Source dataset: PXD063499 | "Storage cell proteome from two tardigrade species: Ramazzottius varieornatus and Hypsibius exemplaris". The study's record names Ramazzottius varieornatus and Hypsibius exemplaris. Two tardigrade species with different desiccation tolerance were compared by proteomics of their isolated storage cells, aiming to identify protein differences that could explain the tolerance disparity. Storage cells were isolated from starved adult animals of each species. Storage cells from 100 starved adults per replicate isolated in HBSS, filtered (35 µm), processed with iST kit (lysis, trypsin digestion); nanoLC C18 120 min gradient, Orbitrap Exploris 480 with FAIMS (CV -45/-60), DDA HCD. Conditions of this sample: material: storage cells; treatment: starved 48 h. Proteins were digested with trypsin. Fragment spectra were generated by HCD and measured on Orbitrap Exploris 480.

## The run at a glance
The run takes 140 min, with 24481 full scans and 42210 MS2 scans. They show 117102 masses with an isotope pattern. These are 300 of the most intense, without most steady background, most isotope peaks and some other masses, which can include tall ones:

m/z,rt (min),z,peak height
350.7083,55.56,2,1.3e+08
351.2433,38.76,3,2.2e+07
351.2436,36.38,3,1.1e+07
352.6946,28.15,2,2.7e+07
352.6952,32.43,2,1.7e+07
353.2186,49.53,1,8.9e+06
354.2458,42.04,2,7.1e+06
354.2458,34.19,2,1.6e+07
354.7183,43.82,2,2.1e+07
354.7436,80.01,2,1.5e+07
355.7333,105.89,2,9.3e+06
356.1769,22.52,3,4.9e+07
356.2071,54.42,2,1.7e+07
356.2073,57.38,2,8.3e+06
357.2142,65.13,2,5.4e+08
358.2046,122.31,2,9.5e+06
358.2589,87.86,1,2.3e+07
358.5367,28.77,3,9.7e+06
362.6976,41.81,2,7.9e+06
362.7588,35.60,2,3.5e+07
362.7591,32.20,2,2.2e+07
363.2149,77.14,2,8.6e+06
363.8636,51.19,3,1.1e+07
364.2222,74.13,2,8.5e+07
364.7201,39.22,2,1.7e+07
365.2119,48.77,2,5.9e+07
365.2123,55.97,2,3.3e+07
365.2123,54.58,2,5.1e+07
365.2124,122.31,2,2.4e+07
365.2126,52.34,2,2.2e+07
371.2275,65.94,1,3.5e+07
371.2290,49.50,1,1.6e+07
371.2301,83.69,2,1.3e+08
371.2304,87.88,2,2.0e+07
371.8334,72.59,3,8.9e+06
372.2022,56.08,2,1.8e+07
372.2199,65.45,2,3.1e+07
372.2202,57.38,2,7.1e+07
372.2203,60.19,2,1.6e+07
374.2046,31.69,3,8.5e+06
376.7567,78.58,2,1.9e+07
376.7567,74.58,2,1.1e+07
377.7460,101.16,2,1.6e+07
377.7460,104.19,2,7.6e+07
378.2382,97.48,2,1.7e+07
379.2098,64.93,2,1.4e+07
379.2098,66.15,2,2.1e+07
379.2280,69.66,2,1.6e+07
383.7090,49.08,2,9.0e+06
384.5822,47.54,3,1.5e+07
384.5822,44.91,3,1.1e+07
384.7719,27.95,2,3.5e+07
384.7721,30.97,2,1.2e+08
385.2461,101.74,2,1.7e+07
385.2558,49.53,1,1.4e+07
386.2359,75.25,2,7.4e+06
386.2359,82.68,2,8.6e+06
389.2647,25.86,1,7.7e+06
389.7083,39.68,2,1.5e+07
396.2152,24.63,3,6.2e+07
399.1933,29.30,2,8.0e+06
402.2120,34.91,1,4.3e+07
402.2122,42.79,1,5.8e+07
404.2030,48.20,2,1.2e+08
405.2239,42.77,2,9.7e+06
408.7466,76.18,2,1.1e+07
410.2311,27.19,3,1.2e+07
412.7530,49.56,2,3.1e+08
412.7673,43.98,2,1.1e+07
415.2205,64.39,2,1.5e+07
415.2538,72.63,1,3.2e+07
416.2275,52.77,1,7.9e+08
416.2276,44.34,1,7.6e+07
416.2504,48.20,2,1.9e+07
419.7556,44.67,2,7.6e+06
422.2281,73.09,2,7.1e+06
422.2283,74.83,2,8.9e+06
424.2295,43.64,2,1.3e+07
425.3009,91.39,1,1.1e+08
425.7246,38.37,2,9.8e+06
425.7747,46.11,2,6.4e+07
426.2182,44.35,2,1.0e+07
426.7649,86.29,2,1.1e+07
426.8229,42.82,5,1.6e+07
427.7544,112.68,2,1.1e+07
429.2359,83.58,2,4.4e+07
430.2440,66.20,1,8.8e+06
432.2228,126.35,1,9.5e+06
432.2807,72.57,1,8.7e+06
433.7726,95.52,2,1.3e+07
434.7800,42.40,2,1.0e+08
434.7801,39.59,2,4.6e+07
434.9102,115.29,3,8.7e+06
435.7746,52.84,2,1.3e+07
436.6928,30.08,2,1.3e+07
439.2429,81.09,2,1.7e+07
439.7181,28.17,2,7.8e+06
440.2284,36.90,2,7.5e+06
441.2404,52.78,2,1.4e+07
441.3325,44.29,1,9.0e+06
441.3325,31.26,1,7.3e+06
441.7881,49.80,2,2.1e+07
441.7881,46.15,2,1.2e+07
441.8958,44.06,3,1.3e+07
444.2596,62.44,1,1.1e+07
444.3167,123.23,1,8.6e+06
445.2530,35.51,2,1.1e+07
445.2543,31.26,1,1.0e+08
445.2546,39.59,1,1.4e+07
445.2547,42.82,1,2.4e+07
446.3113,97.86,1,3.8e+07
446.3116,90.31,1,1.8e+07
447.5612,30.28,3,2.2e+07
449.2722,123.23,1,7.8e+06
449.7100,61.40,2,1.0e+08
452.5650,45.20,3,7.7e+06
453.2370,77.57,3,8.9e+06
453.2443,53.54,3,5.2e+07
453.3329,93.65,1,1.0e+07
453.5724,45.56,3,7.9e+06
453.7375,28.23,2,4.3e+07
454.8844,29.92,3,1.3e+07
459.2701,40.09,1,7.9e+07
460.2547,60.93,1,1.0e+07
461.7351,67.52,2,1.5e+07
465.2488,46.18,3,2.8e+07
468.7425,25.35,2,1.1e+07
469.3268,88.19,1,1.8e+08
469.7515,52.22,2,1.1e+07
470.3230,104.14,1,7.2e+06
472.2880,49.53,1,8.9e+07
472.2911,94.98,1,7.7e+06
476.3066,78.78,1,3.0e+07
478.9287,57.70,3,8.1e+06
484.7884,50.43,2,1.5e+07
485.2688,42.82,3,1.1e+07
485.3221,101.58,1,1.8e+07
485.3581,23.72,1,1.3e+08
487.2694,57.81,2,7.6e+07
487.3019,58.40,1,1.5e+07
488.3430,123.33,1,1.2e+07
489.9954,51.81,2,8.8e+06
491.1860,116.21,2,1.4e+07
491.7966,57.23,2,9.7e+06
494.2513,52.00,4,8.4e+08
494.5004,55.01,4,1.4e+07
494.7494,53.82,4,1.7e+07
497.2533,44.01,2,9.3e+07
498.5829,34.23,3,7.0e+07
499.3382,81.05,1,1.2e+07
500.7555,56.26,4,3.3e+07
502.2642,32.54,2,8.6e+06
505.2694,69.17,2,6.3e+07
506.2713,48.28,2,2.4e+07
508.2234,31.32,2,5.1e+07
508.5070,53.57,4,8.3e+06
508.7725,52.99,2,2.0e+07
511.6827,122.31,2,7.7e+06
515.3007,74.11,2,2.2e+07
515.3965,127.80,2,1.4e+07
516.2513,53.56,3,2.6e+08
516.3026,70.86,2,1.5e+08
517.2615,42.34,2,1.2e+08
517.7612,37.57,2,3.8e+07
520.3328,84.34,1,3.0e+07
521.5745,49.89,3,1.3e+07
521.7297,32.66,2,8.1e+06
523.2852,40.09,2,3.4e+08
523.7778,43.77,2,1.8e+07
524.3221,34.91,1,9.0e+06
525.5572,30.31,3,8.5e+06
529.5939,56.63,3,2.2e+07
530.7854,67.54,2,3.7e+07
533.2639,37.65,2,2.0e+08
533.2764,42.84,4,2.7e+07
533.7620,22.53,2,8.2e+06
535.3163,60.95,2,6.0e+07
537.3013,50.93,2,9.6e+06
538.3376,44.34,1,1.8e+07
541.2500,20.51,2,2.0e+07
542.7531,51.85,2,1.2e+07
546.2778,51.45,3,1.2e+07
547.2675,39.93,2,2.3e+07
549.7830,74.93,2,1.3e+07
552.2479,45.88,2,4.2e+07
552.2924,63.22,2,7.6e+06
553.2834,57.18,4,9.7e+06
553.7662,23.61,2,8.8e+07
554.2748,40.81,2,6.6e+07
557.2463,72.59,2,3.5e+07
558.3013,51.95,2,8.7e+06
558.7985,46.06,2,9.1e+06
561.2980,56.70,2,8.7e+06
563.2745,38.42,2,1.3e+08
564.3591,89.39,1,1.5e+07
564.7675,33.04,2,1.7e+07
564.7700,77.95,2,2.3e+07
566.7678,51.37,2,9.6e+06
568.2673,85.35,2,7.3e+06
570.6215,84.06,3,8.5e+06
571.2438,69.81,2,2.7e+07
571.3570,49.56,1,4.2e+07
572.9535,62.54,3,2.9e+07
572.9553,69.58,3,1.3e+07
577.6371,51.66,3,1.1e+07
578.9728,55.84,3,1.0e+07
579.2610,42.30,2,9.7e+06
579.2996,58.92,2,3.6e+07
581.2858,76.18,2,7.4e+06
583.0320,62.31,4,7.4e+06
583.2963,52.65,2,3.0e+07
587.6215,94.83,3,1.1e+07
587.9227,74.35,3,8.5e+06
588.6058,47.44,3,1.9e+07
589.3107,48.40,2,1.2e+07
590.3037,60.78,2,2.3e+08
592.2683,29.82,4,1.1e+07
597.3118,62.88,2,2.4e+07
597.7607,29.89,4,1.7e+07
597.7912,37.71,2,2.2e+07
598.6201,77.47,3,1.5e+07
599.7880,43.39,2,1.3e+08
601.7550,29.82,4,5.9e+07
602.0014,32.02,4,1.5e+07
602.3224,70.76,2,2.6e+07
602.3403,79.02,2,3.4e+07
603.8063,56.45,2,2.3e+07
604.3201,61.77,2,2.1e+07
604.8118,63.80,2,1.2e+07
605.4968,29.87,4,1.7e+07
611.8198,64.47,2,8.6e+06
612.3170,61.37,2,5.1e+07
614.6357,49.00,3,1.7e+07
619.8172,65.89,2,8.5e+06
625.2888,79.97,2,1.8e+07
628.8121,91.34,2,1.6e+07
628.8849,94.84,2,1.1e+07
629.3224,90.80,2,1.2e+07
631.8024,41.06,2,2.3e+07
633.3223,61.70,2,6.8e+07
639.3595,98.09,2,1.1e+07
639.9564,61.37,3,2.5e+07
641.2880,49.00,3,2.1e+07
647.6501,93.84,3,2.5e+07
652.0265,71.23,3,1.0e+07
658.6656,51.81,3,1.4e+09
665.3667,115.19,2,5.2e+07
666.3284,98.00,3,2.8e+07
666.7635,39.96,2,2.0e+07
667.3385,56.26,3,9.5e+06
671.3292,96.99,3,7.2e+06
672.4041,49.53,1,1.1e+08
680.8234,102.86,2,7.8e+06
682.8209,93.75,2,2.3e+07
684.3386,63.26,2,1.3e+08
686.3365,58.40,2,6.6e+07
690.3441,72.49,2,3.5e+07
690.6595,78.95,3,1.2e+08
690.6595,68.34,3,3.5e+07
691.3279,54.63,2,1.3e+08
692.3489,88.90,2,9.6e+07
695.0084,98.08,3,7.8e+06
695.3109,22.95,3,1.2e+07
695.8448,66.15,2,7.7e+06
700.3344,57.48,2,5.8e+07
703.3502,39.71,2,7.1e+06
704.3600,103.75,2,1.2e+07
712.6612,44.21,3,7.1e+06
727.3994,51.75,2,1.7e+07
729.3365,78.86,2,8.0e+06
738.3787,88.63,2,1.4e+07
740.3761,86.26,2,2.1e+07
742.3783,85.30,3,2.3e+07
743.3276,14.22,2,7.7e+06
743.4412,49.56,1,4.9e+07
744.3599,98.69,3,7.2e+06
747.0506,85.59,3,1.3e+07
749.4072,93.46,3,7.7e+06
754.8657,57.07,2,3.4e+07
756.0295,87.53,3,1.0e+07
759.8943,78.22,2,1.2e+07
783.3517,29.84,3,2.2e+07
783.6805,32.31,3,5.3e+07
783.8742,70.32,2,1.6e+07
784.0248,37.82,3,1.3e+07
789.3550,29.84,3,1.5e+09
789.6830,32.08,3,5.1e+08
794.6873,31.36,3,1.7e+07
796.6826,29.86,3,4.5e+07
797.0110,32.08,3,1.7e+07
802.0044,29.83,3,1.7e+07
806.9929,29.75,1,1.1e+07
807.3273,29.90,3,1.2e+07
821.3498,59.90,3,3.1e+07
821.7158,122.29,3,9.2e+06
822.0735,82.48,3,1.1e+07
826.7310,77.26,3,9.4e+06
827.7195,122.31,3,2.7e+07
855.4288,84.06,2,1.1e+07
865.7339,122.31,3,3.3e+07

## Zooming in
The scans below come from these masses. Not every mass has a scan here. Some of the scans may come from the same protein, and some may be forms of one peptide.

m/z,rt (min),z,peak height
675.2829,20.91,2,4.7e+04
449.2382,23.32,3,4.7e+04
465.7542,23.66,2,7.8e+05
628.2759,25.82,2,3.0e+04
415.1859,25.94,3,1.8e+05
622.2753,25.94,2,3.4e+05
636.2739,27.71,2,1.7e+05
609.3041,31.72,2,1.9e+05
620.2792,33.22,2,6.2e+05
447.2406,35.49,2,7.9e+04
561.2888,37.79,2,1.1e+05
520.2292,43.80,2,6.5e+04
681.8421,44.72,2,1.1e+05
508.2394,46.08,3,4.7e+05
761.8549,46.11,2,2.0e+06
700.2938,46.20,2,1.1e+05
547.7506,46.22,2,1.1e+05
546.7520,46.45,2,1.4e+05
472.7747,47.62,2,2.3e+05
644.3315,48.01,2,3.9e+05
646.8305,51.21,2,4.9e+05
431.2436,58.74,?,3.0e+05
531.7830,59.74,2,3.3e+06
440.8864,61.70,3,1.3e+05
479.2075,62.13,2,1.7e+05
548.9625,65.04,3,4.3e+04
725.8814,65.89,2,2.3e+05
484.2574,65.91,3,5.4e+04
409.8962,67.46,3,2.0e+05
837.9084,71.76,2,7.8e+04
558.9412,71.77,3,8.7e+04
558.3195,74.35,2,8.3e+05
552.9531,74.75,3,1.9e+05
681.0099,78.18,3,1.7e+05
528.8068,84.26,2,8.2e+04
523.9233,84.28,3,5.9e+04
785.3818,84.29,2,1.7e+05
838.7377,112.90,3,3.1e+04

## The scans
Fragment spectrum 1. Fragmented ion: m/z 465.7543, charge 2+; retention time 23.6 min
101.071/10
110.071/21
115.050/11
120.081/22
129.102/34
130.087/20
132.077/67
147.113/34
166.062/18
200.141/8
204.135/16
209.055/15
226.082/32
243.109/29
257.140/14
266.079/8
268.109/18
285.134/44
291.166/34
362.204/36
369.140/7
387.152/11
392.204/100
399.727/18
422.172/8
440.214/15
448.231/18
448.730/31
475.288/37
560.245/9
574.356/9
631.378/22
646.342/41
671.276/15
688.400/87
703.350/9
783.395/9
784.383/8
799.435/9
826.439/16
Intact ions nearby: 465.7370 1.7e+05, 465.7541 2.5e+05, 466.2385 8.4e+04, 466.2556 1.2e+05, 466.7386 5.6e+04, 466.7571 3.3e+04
Matched peaks: [(688.400, "y(8)"), (475.288, "y(5)"), (362.204, "y(4)"), (291.166, "y(3)"), (147.113, "y(1)"), (129.102, "y(1)-H2O"), (226.082, "b(2)-NH3"), (243.109, "b(2)"), (631.378, "y(7)"), (130.087, "y(1)-NH3"), (399.727, "y(9)-H2O(2+)"), (204.135, "y(2)"), (115.050, "internal GG"), (101.071, "imm. Q"), (799.435, "y(9)-NH3"), (574.356, "y(6)")]
ID: NQGGVLASGK
Conf.: 0.99
Protein: Secreted protein (BV898_18538, A0A9X6NH37)

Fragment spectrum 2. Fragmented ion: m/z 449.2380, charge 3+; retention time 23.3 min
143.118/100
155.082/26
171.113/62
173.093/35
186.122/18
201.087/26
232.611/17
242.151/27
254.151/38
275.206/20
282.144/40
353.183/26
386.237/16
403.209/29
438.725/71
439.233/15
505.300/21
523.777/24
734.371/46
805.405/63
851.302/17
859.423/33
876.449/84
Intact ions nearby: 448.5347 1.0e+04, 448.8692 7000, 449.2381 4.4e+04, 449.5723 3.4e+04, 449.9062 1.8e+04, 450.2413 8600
Matched peaks: [(143.118, "internal AV-CO"), (876.449, "y(8)"), (438.725, "y(8)(2+)"), (805.405, "y(7)"), (171.113, "internal AV"), (734.371, "y(6)"), (282.144, "b(3)-H2O"), (173.093, "a(2)"), (859.423, "y(8)-NH3"), (403.209, "y(7)(2+)"), (242.151, "internal AVA"), (353.183, "b(4)-H2O"), (201.087, "b(2)"), (523.777, "y(10)(2+)"), (505.300, "y(4)"), (275.206, "y(2)"), (386.237, "y(3)-H2O")]
ID: EAVAVAANDTEKK
Conf.: 0.99
Protein: Dipeptidyl peptidase 3 (BV898_03598, A0A1W0X4J7)

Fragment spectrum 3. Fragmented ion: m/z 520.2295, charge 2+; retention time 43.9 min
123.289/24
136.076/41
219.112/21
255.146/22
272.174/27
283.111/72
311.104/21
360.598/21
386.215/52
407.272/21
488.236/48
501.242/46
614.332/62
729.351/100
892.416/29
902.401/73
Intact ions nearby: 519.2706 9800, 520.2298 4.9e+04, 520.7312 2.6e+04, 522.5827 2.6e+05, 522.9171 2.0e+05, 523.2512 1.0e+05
Matched peaks: [(729.351, "y(6)"), (283.111, "a(2)"), (614.332, "y(5)"), (386.215, "y(3)"), (501.242, "y(4)"), (136.076, "imm. Y"), (892.416, "y(7)"), (272.174, "y(2)"), (255.146, "y(2)-NH3"), (311.104, "b(2)")]
ID: M(ox)YDLDNPR
Conf.: 0.99
Protein: Dipeptidyl peptidase 3 (BV898_03598, A0A1W0X4J7)

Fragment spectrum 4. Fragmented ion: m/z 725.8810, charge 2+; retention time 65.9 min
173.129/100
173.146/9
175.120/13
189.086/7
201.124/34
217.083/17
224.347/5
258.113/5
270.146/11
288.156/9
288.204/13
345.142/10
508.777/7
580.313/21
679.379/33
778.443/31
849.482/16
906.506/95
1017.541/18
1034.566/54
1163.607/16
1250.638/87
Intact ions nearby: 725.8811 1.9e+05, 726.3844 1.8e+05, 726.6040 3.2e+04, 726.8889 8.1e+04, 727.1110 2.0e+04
Matched peaks: [(173.129, "a(2)"), (906.506, "y(8)"), (1250.638, "y(11)"), (1034.566, "y(9)"), (201.124, "b(2)"), (679.379, "y(5)"), (778.443, "y(6)"), (580.313, "y(4)"), (1017.541, "y(9)-NH3"), (217.083, "internal SE"), (1163.607, "y(10)"), (849.482, "y(7)"), (288.204, "y(2)"), (175.120, "y(1)"), (270.146, "b(3)-H2O"), (345.142, "internal SEQ"), (288.156, "b(3)"), (508.777, "y(9)-H2O(2+)"), (189.086, "internal SE-CO")]
ID: TVSEQGAVVYEIR
Conf.: 0.99
Protein: Dipeptidyl peptidase 3 (BV898_03598, A0A1W0X4J7)

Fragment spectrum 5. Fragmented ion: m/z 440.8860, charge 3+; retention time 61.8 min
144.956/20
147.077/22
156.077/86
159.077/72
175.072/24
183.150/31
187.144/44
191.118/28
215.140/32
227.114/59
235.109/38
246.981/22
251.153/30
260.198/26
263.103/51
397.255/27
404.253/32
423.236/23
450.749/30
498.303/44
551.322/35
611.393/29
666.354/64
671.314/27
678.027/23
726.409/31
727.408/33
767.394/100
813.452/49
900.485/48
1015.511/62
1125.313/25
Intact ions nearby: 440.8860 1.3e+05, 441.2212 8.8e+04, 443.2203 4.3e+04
Matched peaks: [(159.077, "b(2)"), (1015.511, "y(9)"), (813.452, "y(7)"), (900.485, "y(8)"), (498.303, "y(4)"), (726.409, "y(6)"), (450.749, "y(8)(2+)"), (611.393, "y(5)"), (397.255, "y(3)"), (260.198, "y(2)")]
ID: SAFDSSDITHLK
Conf.: 0.99
Protein: 3-keto-steroid reductase (BV898_06630, A0A1W0WW30)

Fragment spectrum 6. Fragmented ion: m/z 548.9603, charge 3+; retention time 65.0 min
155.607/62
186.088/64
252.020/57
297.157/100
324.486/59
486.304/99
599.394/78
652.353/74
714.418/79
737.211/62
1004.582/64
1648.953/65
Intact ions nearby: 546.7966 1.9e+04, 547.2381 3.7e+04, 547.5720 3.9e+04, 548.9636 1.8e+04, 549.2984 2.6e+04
Matched peaks: [(486.304, "y(4)"), (714.418, "y(6)"), (599.394, "y(5)"), (652.353, "y(11)(2+)"), (186.088, "b(2)")]
ID: ANGVNSFQIDLPNKK
Conf.: 0.90
Protein: Copper transport protein ATOX1 (BV898_07646, A0A1W0WST8)

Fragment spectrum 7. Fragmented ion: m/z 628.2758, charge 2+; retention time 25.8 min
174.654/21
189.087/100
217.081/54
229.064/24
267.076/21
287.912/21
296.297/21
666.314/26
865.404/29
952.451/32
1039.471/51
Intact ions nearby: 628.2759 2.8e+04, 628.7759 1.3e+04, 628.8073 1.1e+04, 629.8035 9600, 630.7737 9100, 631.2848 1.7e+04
Matched peaks: [(189.087, "a(2)"), (217.081, "b(2)"), (1039.471, "y(9)"), (952.451, "y(8)"), (865.404, "y(7)"), (666.314, "y(5)")]
ID: SESSAQW(ox)STEK
Conf.: 0.35
Protein: Secreted protein (BV898_18538, A0A9X6NH37), if the peptide is right

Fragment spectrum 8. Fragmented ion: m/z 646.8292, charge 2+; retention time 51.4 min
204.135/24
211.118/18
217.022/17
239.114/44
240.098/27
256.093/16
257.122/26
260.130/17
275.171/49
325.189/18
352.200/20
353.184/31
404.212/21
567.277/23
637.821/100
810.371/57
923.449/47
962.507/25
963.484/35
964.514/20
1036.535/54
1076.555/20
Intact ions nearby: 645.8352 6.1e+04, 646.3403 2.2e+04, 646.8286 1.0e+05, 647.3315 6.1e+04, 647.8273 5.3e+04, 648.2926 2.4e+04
Matched peaks: [(637.821, "precursor-H2O(2+)"), (810.371, "y(7)"), (1036.535, "y(9)"), (275.171, "y(3)"), (923.449, "y(8)"), (239.114, "b(2)-H2O"), (353.184, "b(3)-NH3"), (240.098, "b(2)-NH3"), (257.122, "b(2)"), (204.135, "y(2)"), (567.277, "y(5)"), (404.212, "y(4)"), (352.200, "b(3)-H2O")]
ID: QQIINEYEAGK
Conf.: 0.99
Protein: Endothelial differentiation-related factor 1-like protein (BV898_03939, A0A1W0X441)

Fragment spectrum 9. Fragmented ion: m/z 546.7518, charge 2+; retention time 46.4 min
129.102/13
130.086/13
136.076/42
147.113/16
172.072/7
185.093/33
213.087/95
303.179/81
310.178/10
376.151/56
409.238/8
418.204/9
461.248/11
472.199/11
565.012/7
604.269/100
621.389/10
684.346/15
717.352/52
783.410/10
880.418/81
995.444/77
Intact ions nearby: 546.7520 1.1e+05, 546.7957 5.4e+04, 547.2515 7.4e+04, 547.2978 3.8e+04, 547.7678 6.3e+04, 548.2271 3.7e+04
Matched peaks: [(604.269, "y(5)"), (213.087, "b(2)"), (880.418, "y(7)"), (303.179, "y(2)"), (995.444, "y(8)"), (376.151, "b(3)"), (717.352, "y(6)"), (136.076, "imm. Y"), (185.093, "a(2)"), (418.204, "y(3)")]
ID: PDYLGEDQR
Conf.: 0.99
Protein: 26S proteasome regulatory subunit 7 (BV898_09291, A0A1W0WN21)

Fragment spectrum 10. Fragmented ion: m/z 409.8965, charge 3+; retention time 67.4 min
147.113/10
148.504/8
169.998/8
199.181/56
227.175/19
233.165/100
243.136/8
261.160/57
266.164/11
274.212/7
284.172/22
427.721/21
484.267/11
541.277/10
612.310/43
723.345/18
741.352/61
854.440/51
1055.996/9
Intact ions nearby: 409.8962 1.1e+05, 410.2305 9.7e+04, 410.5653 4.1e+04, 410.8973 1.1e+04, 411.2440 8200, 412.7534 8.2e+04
Matched peaks: [(233.165, "a(2)"), (741.352, "y(6)"), (261.160, "b(2)"), (199.181, "internal LL-CO"), (854.440, "y(7)"), (612.310, "y(5)"), (284.172, "y(2)"), (427.721, "y(7)(2+)"), (227.175, "internal LL"), (723.345, "y(6)-H2O"), (484.267, "y(8)(2+)"), (266.164, "y(2)-H2O"), (147.113, "y(1)"), (541.277, "y(4)"), (243.136, "internal LE")]
ID: LFLLEAEQHK
Conf.: 0.99
Protein: Nucleosome assembly protein (BV898_14038, A0A1W0W912)

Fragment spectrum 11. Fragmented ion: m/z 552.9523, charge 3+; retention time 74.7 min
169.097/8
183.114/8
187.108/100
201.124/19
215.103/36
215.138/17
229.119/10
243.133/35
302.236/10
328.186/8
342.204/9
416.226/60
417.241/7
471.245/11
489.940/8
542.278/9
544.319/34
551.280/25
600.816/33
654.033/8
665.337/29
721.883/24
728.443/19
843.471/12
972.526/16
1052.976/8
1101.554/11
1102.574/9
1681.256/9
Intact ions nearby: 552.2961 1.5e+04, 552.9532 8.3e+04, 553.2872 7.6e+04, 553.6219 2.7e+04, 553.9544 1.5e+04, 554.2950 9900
Matched peaks: [(187.108, "a(2)"), (416.226, "y(4)"), (215.103, "b(2)"), (243.133, "internal LE"), (544.319, "y(5)"), (600.816, "y(11)(2+)"), (665.337, "y(12)(2+)"), (551.280, "y(10)(2+)"), (721.883, "y(13)(2+)"), (728.443, "y(7)"), (201.124, "internal EV-CO"), (215.138, "internal LE-CO"), (843.471, "y(8)"), (1101.554, "y(10)"), (471.245, "internal LEVE"), (229.119, "internal EV"), (342.204, "internal VLE"), (542.278, "y(10)-H2O(2+)"), (328.186, "b(3)")]
ID: DVLEVEEDAIKPGSR
Conf.: 0.99
Protein: Adenine phosphoribosyltransferase (BV898_09249, A0A1W0WMY1)

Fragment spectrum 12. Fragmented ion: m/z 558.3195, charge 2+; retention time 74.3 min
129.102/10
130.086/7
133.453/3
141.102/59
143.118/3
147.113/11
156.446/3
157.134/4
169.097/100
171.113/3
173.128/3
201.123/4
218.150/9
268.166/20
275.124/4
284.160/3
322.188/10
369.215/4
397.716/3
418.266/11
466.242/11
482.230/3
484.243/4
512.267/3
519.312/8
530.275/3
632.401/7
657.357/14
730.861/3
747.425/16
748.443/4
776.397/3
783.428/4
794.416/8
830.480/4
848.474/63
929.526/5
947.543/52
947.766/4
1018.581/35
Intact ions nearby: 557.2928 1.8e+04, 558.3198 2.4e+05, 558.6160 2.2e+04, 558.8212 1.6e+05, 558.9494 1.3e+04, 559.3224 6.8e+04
Matched peaks: [(169.097, "b(2)"), (848.474, "y(8)"), (141.102, "a(2)"), (947.543, "y(9)"), (1018.581, "y(10)"), (268.166, "b(3)"), (747.425, "y(7)"), (418.266, "y(4)"), (147.113, "y(1)"), (129.102, "y(1)-H2O"), (218.150, "y(2)"), (519.312, "y(5)"), (632.401, "y(6)"), (130.086, "y(1)-NH3"), (929.526, "y(9)-H2O"), (484.243, "b(5)"), (201.123, "y(2)-NH3"), (369.215, "b(4)"), (143.118, "internal AV-CO"), (171.113, "internal AV")]
ID: PAVTDLTSLAK
Conf.: 0.99
Protein: Nucleosome assembly protein (BV898_14038, A0A1W0W912)

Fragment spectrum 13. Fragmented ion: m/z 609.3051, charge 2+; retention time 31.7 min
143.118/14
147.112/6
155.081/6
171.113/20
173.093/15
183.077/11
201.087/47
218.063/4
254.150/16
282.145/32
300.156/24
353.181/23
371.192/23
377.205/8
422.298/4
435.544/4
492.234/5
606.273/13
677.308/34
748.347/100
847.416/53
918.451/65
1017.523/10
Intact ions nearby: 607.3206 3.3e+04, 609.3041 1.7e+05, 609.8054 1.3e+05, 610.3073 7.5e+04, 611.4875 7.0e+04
Compared with scan 2, this peptide measures about 128.10 Da lighter. Shared peaks include that scan's b(2). Shifted by that mass: scan 2's y(2) to 147.112 (y(1) here), y(4) to 377.205 (y(3) here), y(6) to 606.273 (y(5) here), y(7) to 677.308 (y(6) here), y(8) to 748.347 (y(7) here).
Matched peaks: [(748.347, "y(7)"), (918.451, "y(9)"), (847.416, "y(8)"), (201.087, "b(2)"), (677.308, "y(6)"), (282.145, "b(3)-H2O"), (300.156, "b(3)"), (353.181, "b(4)-H2O"), (371.192, "b(4)"), (171.113, "internal AV"), (173.093, "a(2)"), (143.118, "internal AV-CO"), (606.273, "y(5)"), (183.077, "b(2)-H2O"), (1017.523, "y(10)"), (377.205, "y(3)"), (147.112, "y(1)"), (492.234, "y(4)")]
ID: EAVAVAANDTEK
Conf.: 0.99
Protein: Dipeptidyl peptidase 3 (BV898_03598, A0A1W0X4J7)

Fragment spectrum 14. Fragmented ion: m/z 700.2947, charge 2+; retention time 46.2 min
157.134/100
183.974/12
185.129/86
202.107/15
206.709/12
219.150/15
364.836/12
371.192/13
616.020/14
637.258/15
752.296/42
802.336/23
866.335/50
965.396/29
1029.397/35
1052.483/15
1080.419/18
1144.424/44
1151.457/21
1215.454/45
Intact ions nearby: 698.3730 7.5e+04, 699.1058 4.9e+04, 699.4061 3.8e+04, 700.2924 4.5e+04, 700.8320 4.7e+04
Matched peaks: [(157.134, "a(2)"), (185.129, "b(2)"), (866.335, "y(7)"), (1215.454, "y(10)"), (1144.424, "y(9)"), (752.296, "y(6)"), (1029.397, "y(8)"), (965.396, "y(8)-CH4SO"), (802.336, "y(7)-CH4SO"), (1151.457, "y(10)-CH4SO"), (1080.419, "y(9)-CH4SO"), (637.258, "y(5)"), (371.192, "b(4)")]
ID: ALADYNDADM(ox)ER
Conf.: 0.99
Protein: LDLR chaperone boca (BV898_01499, A0A1W0XA76)

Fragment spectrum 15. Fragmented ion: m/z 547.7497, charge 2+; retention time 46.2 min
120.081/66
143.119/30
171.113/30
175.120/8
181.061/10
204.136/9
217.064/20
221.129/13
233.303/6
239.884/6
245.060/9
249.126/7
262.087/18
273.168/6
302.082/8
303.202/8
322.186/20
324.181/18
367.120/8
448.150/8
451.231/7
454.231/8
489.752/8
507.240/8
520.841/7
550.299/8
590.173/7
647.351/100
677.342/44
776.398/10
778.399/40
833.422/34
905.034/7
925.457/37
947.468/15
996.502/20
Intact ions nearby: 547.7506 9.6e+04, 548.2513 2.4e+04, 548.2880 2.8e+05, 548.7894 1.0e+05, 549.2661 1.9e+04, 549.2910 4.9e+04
Matched peaks: [(647.351, "y(5)"), (120.081, "imm. F"), (833.422, "y(7)"), (322.186, "y(2)"), (262.087, "b(2)"), (324.181, "y(5)(2+)"), (947.468, "y(8)"), (776.398, "y(6)"), (245.060, "b(2)-NH3"), (550.299, "y(4)"), (302.082, "b(3)-NH3"), (175.120, "y(1)"), (448.150, "b(4)"), (451.231, "y(3)")]
ID: M(ox)NGEPVEFR
Conf.: 0.99
Protein: Dipeptidyl peptidase 3 (BV898_03598, A0A1W0X4J7)

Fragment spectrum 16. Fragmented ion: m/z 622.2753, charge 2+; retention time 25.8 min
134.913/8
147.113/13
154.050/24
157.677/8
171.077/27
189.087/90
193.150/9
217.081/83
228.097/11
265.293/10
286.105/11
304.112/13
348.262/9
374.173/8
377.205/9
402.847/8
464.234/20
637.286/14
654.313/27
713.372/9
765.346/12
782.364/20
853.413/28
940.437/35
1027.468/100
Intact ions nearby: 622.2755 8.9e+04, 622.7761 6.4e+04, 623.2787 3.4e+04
Matched peaks: [(1027.468, "y(9)"), (189.087, "a(2)"), (217.081, "b(2)"), (940.437, "y(8)"), (853.413, "y(7)"), (654.313, "y(5)"), (464.234, "y(4)"), (782.364, "y(6)"), (637.286, "y(5)-NH3"), (304.112, "b(3)"), (147.113, "y(1)"), (765.346, "y(6)-NH3"), (286.105, "b(3)-H2O"), (377.205, "y(3)")]
ID: SESSAQW(kyn)STEK
Conf.: 0.90
Protein: Secreted protein (BV898_18538, A0A9X6NH37)

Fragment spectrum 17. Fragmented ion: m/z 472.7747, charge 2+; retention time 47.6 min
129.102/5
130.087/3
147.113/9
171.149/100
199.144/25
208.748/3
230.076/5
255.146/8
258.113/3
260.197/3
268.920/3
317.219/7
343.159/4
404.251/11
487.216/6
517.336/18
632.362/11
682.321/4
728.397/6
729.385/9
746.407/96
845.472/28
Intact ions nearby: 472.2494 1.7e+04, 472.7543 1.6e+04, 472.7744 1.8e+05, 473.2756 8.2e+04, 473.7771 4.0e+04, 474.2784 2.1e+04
Matched peaks: [(171.149, "a(2)"), (746.407, "y(7)"), (845.472, "y(8)"), (199.144, "b(2)"), (517.336, "y(5)"), (404.251, "y(4)"), (632.362, "y(6)"), (729.385, "y(7)-NH3"), (147.113, "y(1)"), (317.219, "y(3)"), (728.397, "y(7)-H2O"), (129.102, "y(1)-H2O"), (230.076, "internal ND"), (343.159, "internal NDL"), (260.197, "y(2)"), (130.087, "y(1)-NH3")]
ID: VVNDLSGIK
Conf.: 0.99
Protein: 26S proteasome regulatory subunit 7 (BV898_09291, A0A1W0WN21)

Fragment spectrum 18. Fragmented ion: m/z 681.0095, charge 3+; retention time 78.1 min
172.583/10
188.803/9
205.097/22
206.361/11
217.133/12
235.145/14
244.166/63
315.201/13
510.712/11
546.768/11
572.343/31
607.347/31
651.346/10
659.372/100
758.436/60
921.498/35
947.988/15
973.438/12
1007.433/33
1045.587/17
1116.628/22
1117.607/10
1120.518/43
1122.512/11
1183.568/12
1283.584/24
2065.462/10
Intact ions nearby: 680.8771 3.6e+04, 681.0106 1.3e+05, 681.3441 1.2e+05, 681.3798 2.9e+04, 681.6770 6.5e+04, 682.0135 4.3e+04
Matched peaks: [(659.372, "y(7)"), (244.166, "y(2)"), (758.436, "y(8)"), (1120.518, "b(10)"), (921.498, "y(9)"), (1007.433, "b(9)"), (572.343, "y(6)"), (1283.584, "b(11)"), (205.097, "b(2)"), (315.201, "y(3)")]
ID: FGSEVDKDELYVSSGLAPK
Conf.: 0.90
Protein: Nucleosome assembly protein (BV898_14038, A0A1W0W912)

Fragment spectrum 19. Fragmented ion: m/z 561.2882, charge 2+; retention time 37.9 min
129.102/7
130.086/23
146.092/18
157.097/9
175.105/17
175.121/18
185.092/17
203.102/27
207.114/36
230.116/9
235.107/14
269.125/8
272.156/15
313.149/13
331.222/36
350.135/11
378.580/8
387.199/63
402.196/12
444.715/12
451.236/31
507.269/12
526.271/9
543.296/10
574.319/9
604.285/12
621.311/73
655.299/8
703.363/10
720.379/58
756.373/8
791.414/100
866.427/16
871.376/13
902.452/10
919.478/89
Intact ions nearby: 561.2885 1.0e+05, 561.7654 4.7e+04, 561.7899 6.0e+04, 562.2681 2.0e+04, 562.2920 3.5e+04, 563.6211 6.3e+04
Matched peaks: [(791.414, "y(7)"), (919.478, "y(8)"), (621.311, "y(5)"), (720.379, "y(6)"), (203.102, "b(2)"), (175.121, "y(1)"), (175.105, "a(2)"), (185.092, "b(2)-H2O"), (313.149, "b(3)-H2O"), (507.269, "y(4)"), (402.196, "b(4)"), (604.285, "y(5)-NH3"), (902.452, "y(8)-NH3"), (703.363, "y(6)-NH3")]
ID: TTQAVNNAFR
Conf.: 0.99
Protein: Endothelial differentiation-related factor 1-like protein (BV898_03939, A0A1W0X441)

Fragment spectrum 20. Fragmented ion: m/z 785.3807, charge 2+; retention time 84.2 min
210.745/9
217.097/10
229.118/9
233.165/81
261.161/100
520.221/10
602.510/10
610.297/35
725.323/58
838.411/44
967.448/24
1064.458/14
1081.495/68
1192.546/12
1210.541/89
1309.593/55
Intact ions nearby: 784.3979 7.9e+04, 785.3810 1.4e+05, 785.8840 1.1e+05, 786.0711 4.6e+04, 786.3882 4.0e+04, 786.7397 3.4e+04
Matched peaks: [(261.161, "b(2)"), (1210.541, "y(10)"), (233.165, "a(2)"), (1081.495, "y(9)"), (725.323, "y(6)"), (1309.593, "y(11)"), (838.411, "y(7)"), (610.297, "y(5)"), (967.448, "y(8)"), (1064.458, "y(9)-NH3"), (229.118, "internal VE")]
ID: FLVENEIDAYNSR
Conf.: 0.99
Protein: Dipeptidyl peptidase 3 (BV898_03598, A0A1W0X4J7)

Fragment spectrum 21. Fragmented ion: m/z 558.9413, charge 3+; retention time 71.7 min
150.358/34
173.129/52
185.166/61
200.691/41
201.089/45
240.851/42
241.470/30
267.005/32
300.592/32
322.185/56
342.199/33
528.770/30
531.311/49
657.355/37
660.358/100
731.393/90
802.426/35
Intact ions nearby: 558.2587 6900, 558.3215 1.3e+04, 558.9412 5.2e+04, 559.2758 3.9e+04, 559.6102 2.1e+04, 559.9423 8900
Matched peaks: [(660.358, "y(6)"), (731.393, "y(7)"), (185.166, "a(2)"), (531.311, "y(5)"), (802.426, "y(8)"), (342.199, "b(3)")]
ID: VIEESDEAAAEALAEK
Conf.: 0.90
Protein: Nucleosome assembly protein (BV898_14038, A0A1W0W912)

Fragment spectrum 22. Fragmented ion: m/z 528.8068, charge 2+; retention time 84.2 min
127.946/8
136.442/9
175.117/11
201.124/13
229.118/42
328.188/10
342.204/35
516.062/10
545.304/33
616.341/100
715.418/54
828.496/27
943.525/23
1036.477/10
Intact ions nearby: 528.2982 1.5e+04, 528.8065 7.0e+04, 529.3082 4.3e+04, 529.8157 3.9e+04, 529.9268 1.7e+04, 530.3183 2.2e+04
Matched peaks: [(616.341, "y(6)"), (715.418, "y(7)"), (229.118, "b(2)"), (342.204, "b(3)"), (545.304, "y(5)"), (828.496, "y(8)"), (943.525, "y(9)"), (201.124, "a(2)"), (175.117, "y(1)"), (328.188, "internal DLV")]
ID: IDLVAGLEAR
Conf.: 0.99
Protein: Adenine phosphoribosyltransferase (BV898_09249, A0A1W0WMY1)

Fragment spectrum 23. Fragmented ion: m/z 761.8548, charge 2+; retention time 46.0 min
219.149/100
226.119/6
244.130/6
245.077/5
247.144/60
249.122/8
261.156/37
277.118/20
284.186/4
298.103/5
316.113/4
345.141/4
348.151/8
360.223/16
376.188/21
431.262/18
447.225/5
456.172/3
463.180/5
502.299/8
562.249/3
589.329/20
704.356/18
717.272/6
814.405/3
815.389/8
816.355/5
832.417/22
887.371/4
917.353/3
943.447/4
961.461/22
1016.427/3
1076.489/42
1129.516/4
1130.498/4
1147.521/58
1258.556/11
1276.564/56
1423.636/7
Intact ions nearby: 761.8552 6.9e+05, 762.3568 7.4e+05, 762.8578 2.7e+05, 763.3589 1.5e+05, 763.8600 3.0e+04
Matched peaks: [(219.149, "a(2)"), (247.144, "b(2)"), (1147.521, "y(11)"), (1276.564, "y(12)"), (1076.489, "y(10)"), (261.156, "y(2)"), (832.417, "y(8)"), (961.461, "y(9)"), (376.188, "b(3)"), (277.118, "internal FE"), (589.329, "y(6)"), (704.356, "y(7)"), (431.262, "y(4)"), (360.223, "y(3)"), (1258.556, "y(12)-H2O"), (249.122, "internal FE-CO"), (815.389, "y(8)-NH3"), (502.299, "y(5)"), (1423.636, "y(13)"), (244.130, "y(2)-NH3"), (245.077, "internal DE"), (463.180, "internal FEAD"), (298.103, "internal EAD-H2O"), (447.225, "b(4)"), (316.113, "internal EAD"), (1130.498, "y(11)-NH3"), (943.447, "y(9)-H2O"), (1129.516, "y(11)-H2O"), (345.141, "internal DSAA"), (917.353, "b(8)-NH3"), (814.405, "y(8)-H2O"), (562.249, "b(5)")]
ID: VFEADEQDSAAVNK
Conf.: 0.99
Protein: Secreted protein (BV898_18538, A0A9X6NH37)

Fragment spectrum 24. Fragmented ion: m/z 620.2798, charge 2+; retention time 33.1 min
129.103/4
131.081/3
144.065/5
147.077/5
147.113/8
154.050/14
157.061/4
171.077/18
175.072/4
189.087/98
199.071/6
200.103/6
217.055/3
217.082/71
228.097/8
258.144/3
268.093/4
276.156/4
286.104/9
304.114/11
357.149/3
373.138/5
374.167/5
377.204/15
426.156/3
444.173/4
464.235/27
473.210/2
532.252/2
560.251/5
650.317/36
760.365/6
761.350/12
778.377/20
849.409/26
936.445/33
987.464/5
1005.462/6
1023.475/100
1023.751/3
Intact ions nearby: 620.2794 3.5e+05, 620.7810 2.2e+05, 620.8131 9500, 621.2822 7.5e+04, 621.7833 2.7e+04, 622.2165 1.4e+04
Against scan 16, this peptide measures about 3.99 Da lighter. The peaks in common include scan 16's b(2), b(3), y(1), y(3) and y(4). Moved by the same mass: that scan's y(5) to 650.317, y(6) to 778.377, y(7) to 849.409, y(8) to 936.445, y(9) to 1023.475.
Matched peaks: [(1023.475, "y(9)"), (189.087, "a(2)"), (217.082, "b(2)"), (650.317, "y(5)"), (936.445, "y(8)"), (464.235, "y(4)"), (849.409, "y(7)"), (778.377, "y(6)"), (377.204, "y(3)"), (761.350, "y(6)-NH3"), (304.114, "b(3)"), (286.104, "b(3)-H2O"), (147.113, "y(1)"), (1005.462, "y(9)-H2O"), (199.071, "b(2)-H2O"), (200.103, "internal AQ"), (760.365, "y(6)-H2O"), (373.138, "b(4)-H2O"), (147.077, "internal SS-CO"), (374.167, "internal SSAQ"), (276.156, "y(2)"), (129.103, "y(1)-H2O"), (175.072, "internal SS"), (444.173, "b(5)-H2O"), (157.061, "internal SS-H2O"), (258.144, "y(2)-H2O")]
ID: SESSAQWSTEK
Conf.: 0.99
Protein: Secreted protein (BV898_18538, A0A9X6NH37)

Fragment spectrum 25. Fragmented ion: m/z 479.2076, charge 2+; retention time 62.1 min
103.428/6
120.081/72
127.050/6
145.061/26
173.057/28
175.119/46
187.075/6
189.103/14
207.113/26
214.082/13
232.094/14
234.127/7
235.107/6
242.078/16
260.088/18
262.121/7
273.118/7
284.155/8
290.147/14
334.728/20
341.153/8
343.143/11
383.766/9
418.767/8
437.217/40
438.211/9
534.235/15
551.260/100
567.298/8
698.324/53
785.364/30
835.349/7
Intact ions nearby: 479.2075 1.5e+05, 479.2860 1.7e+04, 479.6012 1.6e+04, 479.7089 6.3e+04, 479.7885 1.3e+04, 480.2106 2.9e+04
Matched peaks: [(551.260, "y(4)"), (120.081, "imm. F"), (698.324, "y(5)"), (175.119, "y(1)"), (437.217, "y(3)"), (785.364, "y(6)"), (173.057, "b(2)"), (145.061, "a(2)"), (207.113, "internal SF-CO"), (260.088, "b(3)"), (242.078, "b(3)-H2O"), (534.235, "y(4)-NH3"), (290.147, "y(2)"), (232.094, "a(3)"), (341.153, "y(5)-NH3(2+)"), (234.127, "internal FN-CO"), (273.118, "y(2)-NH3"), (262.121, "internal FN"), (235.107, "internal SF")]
ID: DGSFNFDR
Conf.: 0.99
Protein: Dipeptidyl peptidase 3 (BV898_03598, A0A1W0X4J7)

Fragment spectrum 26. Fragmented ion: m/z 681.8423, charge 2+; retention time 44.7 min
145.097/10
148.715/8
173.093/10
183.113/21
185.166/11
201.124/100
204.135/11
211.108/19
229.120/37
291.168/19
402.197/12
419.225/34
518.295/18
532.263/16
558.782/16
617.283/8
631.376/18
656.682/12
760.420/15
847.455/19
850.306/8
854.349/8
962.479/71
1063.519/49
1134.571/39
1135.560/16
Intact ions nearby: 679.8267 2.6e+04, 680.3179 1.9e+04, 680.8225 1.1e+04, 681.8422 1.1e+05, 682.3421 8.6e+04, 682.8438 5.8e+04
Matched peaks: no assignments
ID: no reliable match

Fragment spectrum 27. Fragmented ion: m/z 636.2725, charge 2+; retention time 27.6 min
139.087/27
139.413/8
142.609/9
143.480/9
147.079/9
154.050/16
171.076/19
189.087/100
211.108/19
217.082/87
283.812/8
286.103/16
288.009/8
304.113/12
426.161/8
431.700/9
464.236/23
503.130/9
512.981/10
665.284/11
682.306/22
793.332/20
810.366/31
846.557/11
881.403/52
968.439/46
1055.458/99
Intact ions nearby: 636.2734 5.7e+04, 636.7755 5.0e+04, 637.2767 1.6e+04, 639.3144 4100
Relative to scan 24, this peptide measures about 31.99 Da heavier. Recurring here: that scan's b(2), b(3) and y(4). Moved by the same mass: scan 24's y(5) to 682.306, y(6) to 810.366, y(7) to 881.403, y(8) to 968.439, y(9) to 1055.458.
Matched peaks: [(189.087, "a(2)"), (1055.458, "y(9)"), (217.082, "b(2)"), (881.403, "y(7)"), (968.439, "y(8)"), (810.366, "y(6)"), (464.236, "y(4)"), (682.306, "y(5)"), (793.332, "y(6)-NH3"), (286.103, "b(3)-H2O"), (304.113, "b(3)"), (665.284, "y(5)-NH3")]
ID: SESSAQW(diox)STEK
Conf.: 0.90
Protein: Secreted protein (BV898_18538, A0A9X6NH37)

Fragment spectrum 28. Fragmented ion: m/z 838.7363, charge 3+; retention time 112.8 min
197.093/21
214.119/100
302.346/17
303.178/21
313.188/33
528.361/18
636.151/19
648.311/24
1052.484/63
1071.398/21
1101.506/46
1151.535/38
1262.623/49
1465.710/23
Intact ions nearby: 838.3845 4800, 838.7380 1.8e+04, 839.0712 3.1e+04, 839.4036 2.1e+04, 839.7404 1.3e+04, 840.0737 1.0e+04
Matched peaks: [(214.119, "b(2)"), (1052.484, "y(9)"), (1262.623, "y(11)"), (1101.506, "y(20)(2+)"), (1151.535, "b(11)"), (313.188, "b(3)"), (648.311, "y(6)"), (197.093, "b(2)-NH3"), (303.178, "y(3)")]
ID: VNVVDVDGDHTTPIEQFECLAGR
Conf.: 0.90
Protein: Secreted protein (BV898_18538, A0A9X6NH37)

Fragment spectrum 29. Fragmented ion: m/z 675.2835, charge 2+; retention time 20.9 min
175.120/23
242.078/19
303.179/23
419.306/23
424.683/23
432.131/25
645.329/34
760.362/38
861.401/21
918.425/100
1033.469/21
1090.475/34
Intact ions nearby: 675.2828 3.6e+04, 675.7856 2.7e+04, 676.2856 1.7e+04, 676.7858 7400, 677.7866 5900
Matched peaks: [(918.425, "y(8)"), (760.362, "y(6)"), (1090.475, "y(10)"), (645.329, "y(5)"), (432.131, "b(5)"), (303.179, "y(2)"), (175.120, "y(1)"), (1033.469, "y(9)"), (861.401, "y(7)"), (242.078, "b(3)-H2O")]
ID: GSDGDGTDNEVQR
Conf.: 0.99
Protein: 26S proteasome regulatory subunit 7 (BV898_09291, A0A1W0WN21)

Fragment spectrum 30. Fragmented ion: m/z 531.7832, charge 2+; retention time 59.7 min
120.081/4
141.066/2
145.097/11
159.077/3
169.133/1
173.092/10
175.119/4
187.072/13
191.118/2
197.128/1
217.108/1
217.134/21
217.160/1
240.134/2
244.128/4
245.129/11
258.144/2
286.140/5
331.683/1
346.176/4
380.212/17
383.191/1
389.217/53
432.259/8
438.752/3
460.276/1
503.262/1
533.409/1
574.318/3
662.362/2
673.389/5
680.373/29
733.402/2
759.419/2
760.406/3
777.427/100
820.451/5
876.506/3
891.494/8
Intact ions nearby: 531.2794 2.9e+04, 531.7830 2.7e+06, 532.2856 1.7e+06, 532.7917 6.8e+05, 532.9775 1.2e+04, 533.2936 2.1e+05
Matched peaks: [(777.427, "y(7)"), (389.217, "y(7)(2+)"), (680.373, "y(6)"), (217.134, "internal PF-CO"), (380.212, "y(7)-H2O(2+)"), (187.072, "b(2)"), (245.129, "internal PF"), (432.259, "y(4)"), (286.140, "b(3)"), (175.119, "y(1)"), (346.176, "internal PFT"), (120.081, "imm. F"), (438.752, "y(8)(2+)"), (159.077, "a(2)"), (760.406, "y(7)-NH3"), (258.144, "a(3)"), (662.362, "y(6)-H2O"), (759.419, "y(7)-H2O"), (331.683, "y(6)-H2O(2+)"), (169.133, "internal VP-CO"), (383.191, "b(4)"), (197.128, "internal VP")]
ID: ADVPFTGTVR
Conf.: 0.99
Protein: Cupin type-1 domain-containing protein (BV898_19509, A0A9X6NJ68)

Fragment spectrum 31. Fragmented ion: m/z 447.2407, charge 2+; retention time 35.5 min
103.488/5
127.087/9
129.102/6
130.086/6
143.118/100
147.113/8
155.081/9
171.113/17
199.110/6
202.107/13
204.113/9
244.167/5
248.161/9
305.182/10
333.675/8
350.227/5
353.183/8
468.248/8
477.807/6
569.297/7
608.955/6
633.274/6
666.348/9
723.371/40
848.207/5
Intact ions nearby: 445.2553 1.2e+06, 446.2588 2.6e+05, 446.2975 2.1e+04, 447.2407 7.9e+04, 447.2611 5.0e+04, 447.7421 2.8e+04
Matched peaks: [(143.118, "a(2)"), (723.371, "y(7)"), (171.113, "b(2)"), (305.182, "y(3)"), (666.348, "y(6)"), (155.081, "internal GP"), (127.087, "internal GP-CO"), (353.183, "y(7)-H2O(2+)"), (147.113, "y(1)"), (468.248, "y(4)"), (333.675, "y(6)(2+)"), (569.297, "y(5)"), (129.102, "y(1)-H2O"), (199.110, "internal PT"), (130.086, "y(1)-NH3")]
ID: GIGPTYASK
Conf.: 0.99
Protein: Adenylosuccinate synthetase (RvY_17755-1, A0A1D1W6Y8, Ramazzottius varieornatus)

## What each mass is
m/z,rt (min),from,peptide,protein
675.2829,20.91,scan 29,GSDGDGTDNEVQR,26S proteasome regulatory subunit 7 (A0A1W0WN21)
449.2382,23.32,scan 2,EAVAVAANDTEKK,Dipeptidyl peptidase 3 (A0A1W0X4J7)
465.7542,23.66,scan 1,NQGGVLASGK,Secreted protein (A0A9X6NH37)
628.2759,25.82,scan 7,SESSAQW(ox)STEK (only a guess),"Secreted protein (A0A9X6NH37), if the peptide is right"
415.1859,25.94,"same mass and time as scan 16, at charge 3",SESSAQW(kyn)STEK,Secreted protein (A0A9X6NH37)
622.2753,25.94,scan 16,SESSAQW(kyn)STEK,Secreted protein (A0A9X6NH37)
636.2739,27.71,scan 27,SESSAQW(diox)STEK,Secreted protein (A0A9X6NH37)
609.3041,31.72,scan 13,EAVAVAANDTEK,Dipeptidyl peptidase 3 (A0A1W0X4J7)
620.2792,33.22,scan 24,SESSAQWSTEK,Secreted protein (A0A9X6NH37)
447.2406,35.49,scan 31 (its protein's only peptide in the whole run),GIGPTYASK,Adenylosuccinate synthetase (A0A1D1W6Y8) (rests on one peptide)
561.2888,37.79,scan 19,TTQAVNNAFR,Endothelial differentiation-related factor 1-like protein (A0A1W0X441)
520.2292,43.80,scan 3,M(ox)YDLDNPR,Dipeptidyl peptidase 3 (A0A1W0X4J7)
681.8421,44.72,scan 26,unassigned,-
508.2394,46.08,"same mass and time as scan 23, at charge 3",VFEADEQDSAAVNK,Secreted protein (A0A9X6NH37)
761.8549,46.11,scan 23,VFEADEQDSAAVNK,Secreted protein (A0A9X6NH37)
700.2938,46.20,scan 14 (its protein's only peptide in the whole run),ALADYNDADM(ox)ER,LDLR chaperone boca (A0A1W0XA76) (rests on one peptide)
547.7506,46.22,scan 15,M(ox)NGEPVEFR,Dipeptidyl peptidase 3 (A0A1W0X4J7)
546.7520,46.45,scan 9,PDYLGEDQR,26S proteasome regulatory subunit 7 (A0A1W0WN21)
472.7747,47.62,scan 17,VVNDLSGIK,26S proteasome regulatory subunit 7 (A0A1W0WN21)
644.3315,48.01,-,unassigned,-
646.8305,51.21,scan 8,QQIINEYEAGK,Endothelial differentiation-related factor 1-like protein (A0A1W0X441)
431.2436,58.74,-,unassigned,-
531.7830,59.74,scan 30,ADVPFTGTVR,Cupin type-1 domain-containing protein (A0A9X6NJ68)
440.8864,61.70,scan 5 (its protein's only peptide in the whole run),SAFDSSDITHLK,3-keto-steroid reductase (A0A1W0WW30) (rests on one peptide)
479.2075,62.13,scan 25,DGSFNFDR,Dipeptidyl peptidase 3 (A0A1W0X4J7)
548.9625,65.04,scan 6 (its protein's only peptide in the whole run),ANGVNSFQIDLPNKK,Copper transport protein ATOX1 (A0A1W0WST8) (rests on one peptide)
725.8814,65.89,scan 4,TVSEQGAVVYEIR,Dipeptidyl peptidase 3 (A0A1W0X4J7)
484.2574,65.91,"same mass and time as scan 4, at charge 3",TVSEQGAVVYEIR,Dipeptidyl peptidase 3 (A0A1W0X4J7)
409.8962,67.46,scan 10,LFLLEAEQHK,Nucleosome assembly protein (A0A1W0W912)
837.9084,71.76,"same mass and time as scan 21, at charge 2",VIEESDEAAAEALAEK,Nucleosome assembly protein (A0A1W0W912)
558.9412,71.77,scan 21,VIEESDEAAAEALAEK,Nucleosome assembly protein (A0A1W0W912)
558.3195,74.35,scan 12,PAVTDLTSLAK,Nucleosome assembly protein (A0A1W0W912)
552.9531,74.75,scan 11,DVLEVEEDAIKPGSR,Adenine phosphoribosyltransferase (A0A1W0WMY1)
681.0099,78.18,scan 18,FGSEVDKDELYVSSGLAPK,Nucleosome assembly protein (A0A1W0W912)
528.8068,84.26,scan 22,IDLVAGLEAR,Adenine phosphoribosyltransferase (A0A1W0WMY1)
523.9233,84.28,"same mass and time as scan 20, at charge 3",FLVENEIDAYNSR,Dipeptidyl peptidase 3 (A0A1W0X4J7)
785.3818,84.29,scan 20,FLVENEIDAYNSR,Dipeptidyl peptidase 3 (A0A1W0X4J7)
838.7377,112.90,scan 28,VNVVDVDGDHTTPIEQFECLAGR,Secreted protein (A0A9X6NH37)

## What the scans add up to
- Scans 1, 16, 23, 24, 27 and 28: 4 peptides of Secreted protein (BV898_18538, A0A9X6NH37). These scans cover residues 30-39, 78-91, 110-132 and 137-147 of its 203 residues. Scan 7 may belong here too.
- Scans 2, 3, 4, 13, 15, 20 and 25: 7 peptides of Dipeptidyl peptidase 3 (BV898_03598, A0A1W0X4J7). These scans cover residues 218-225, 255-267, 271-283, 300-308, 332-344 and 532-539 of its 796 residues.
- Scans 8 and 19: 2 peptides of Endothelial differentiation-related factor 1-like protein (BV898_03939, A0A1W0X441). These scans cover residues 24-33 and 103-113 of its 813 residues.
- Scans 9, 17 and 29: 3 peptides of 26S proteasome regulatory subunit 7 (BV898_09291, A0A1W0WN21). These scans cover residues 2-10, 61-69 and 288-300 of its 436 residues.
- Scans 10, 12, 18 and 21: 4 peptides of Nucleosome assembly protein (BV898_14038, A0A1W0W912). These scans cover residues 75-84, 197-215 and 265-291 of its 378 residues.
- Scans 11 and 22: 2 peptides of Adenine phosphoribosyltransferase (BV898_09249, A0A1W0WMY1). These scans cover residues 64-73 and 114-128 of its 185 residues.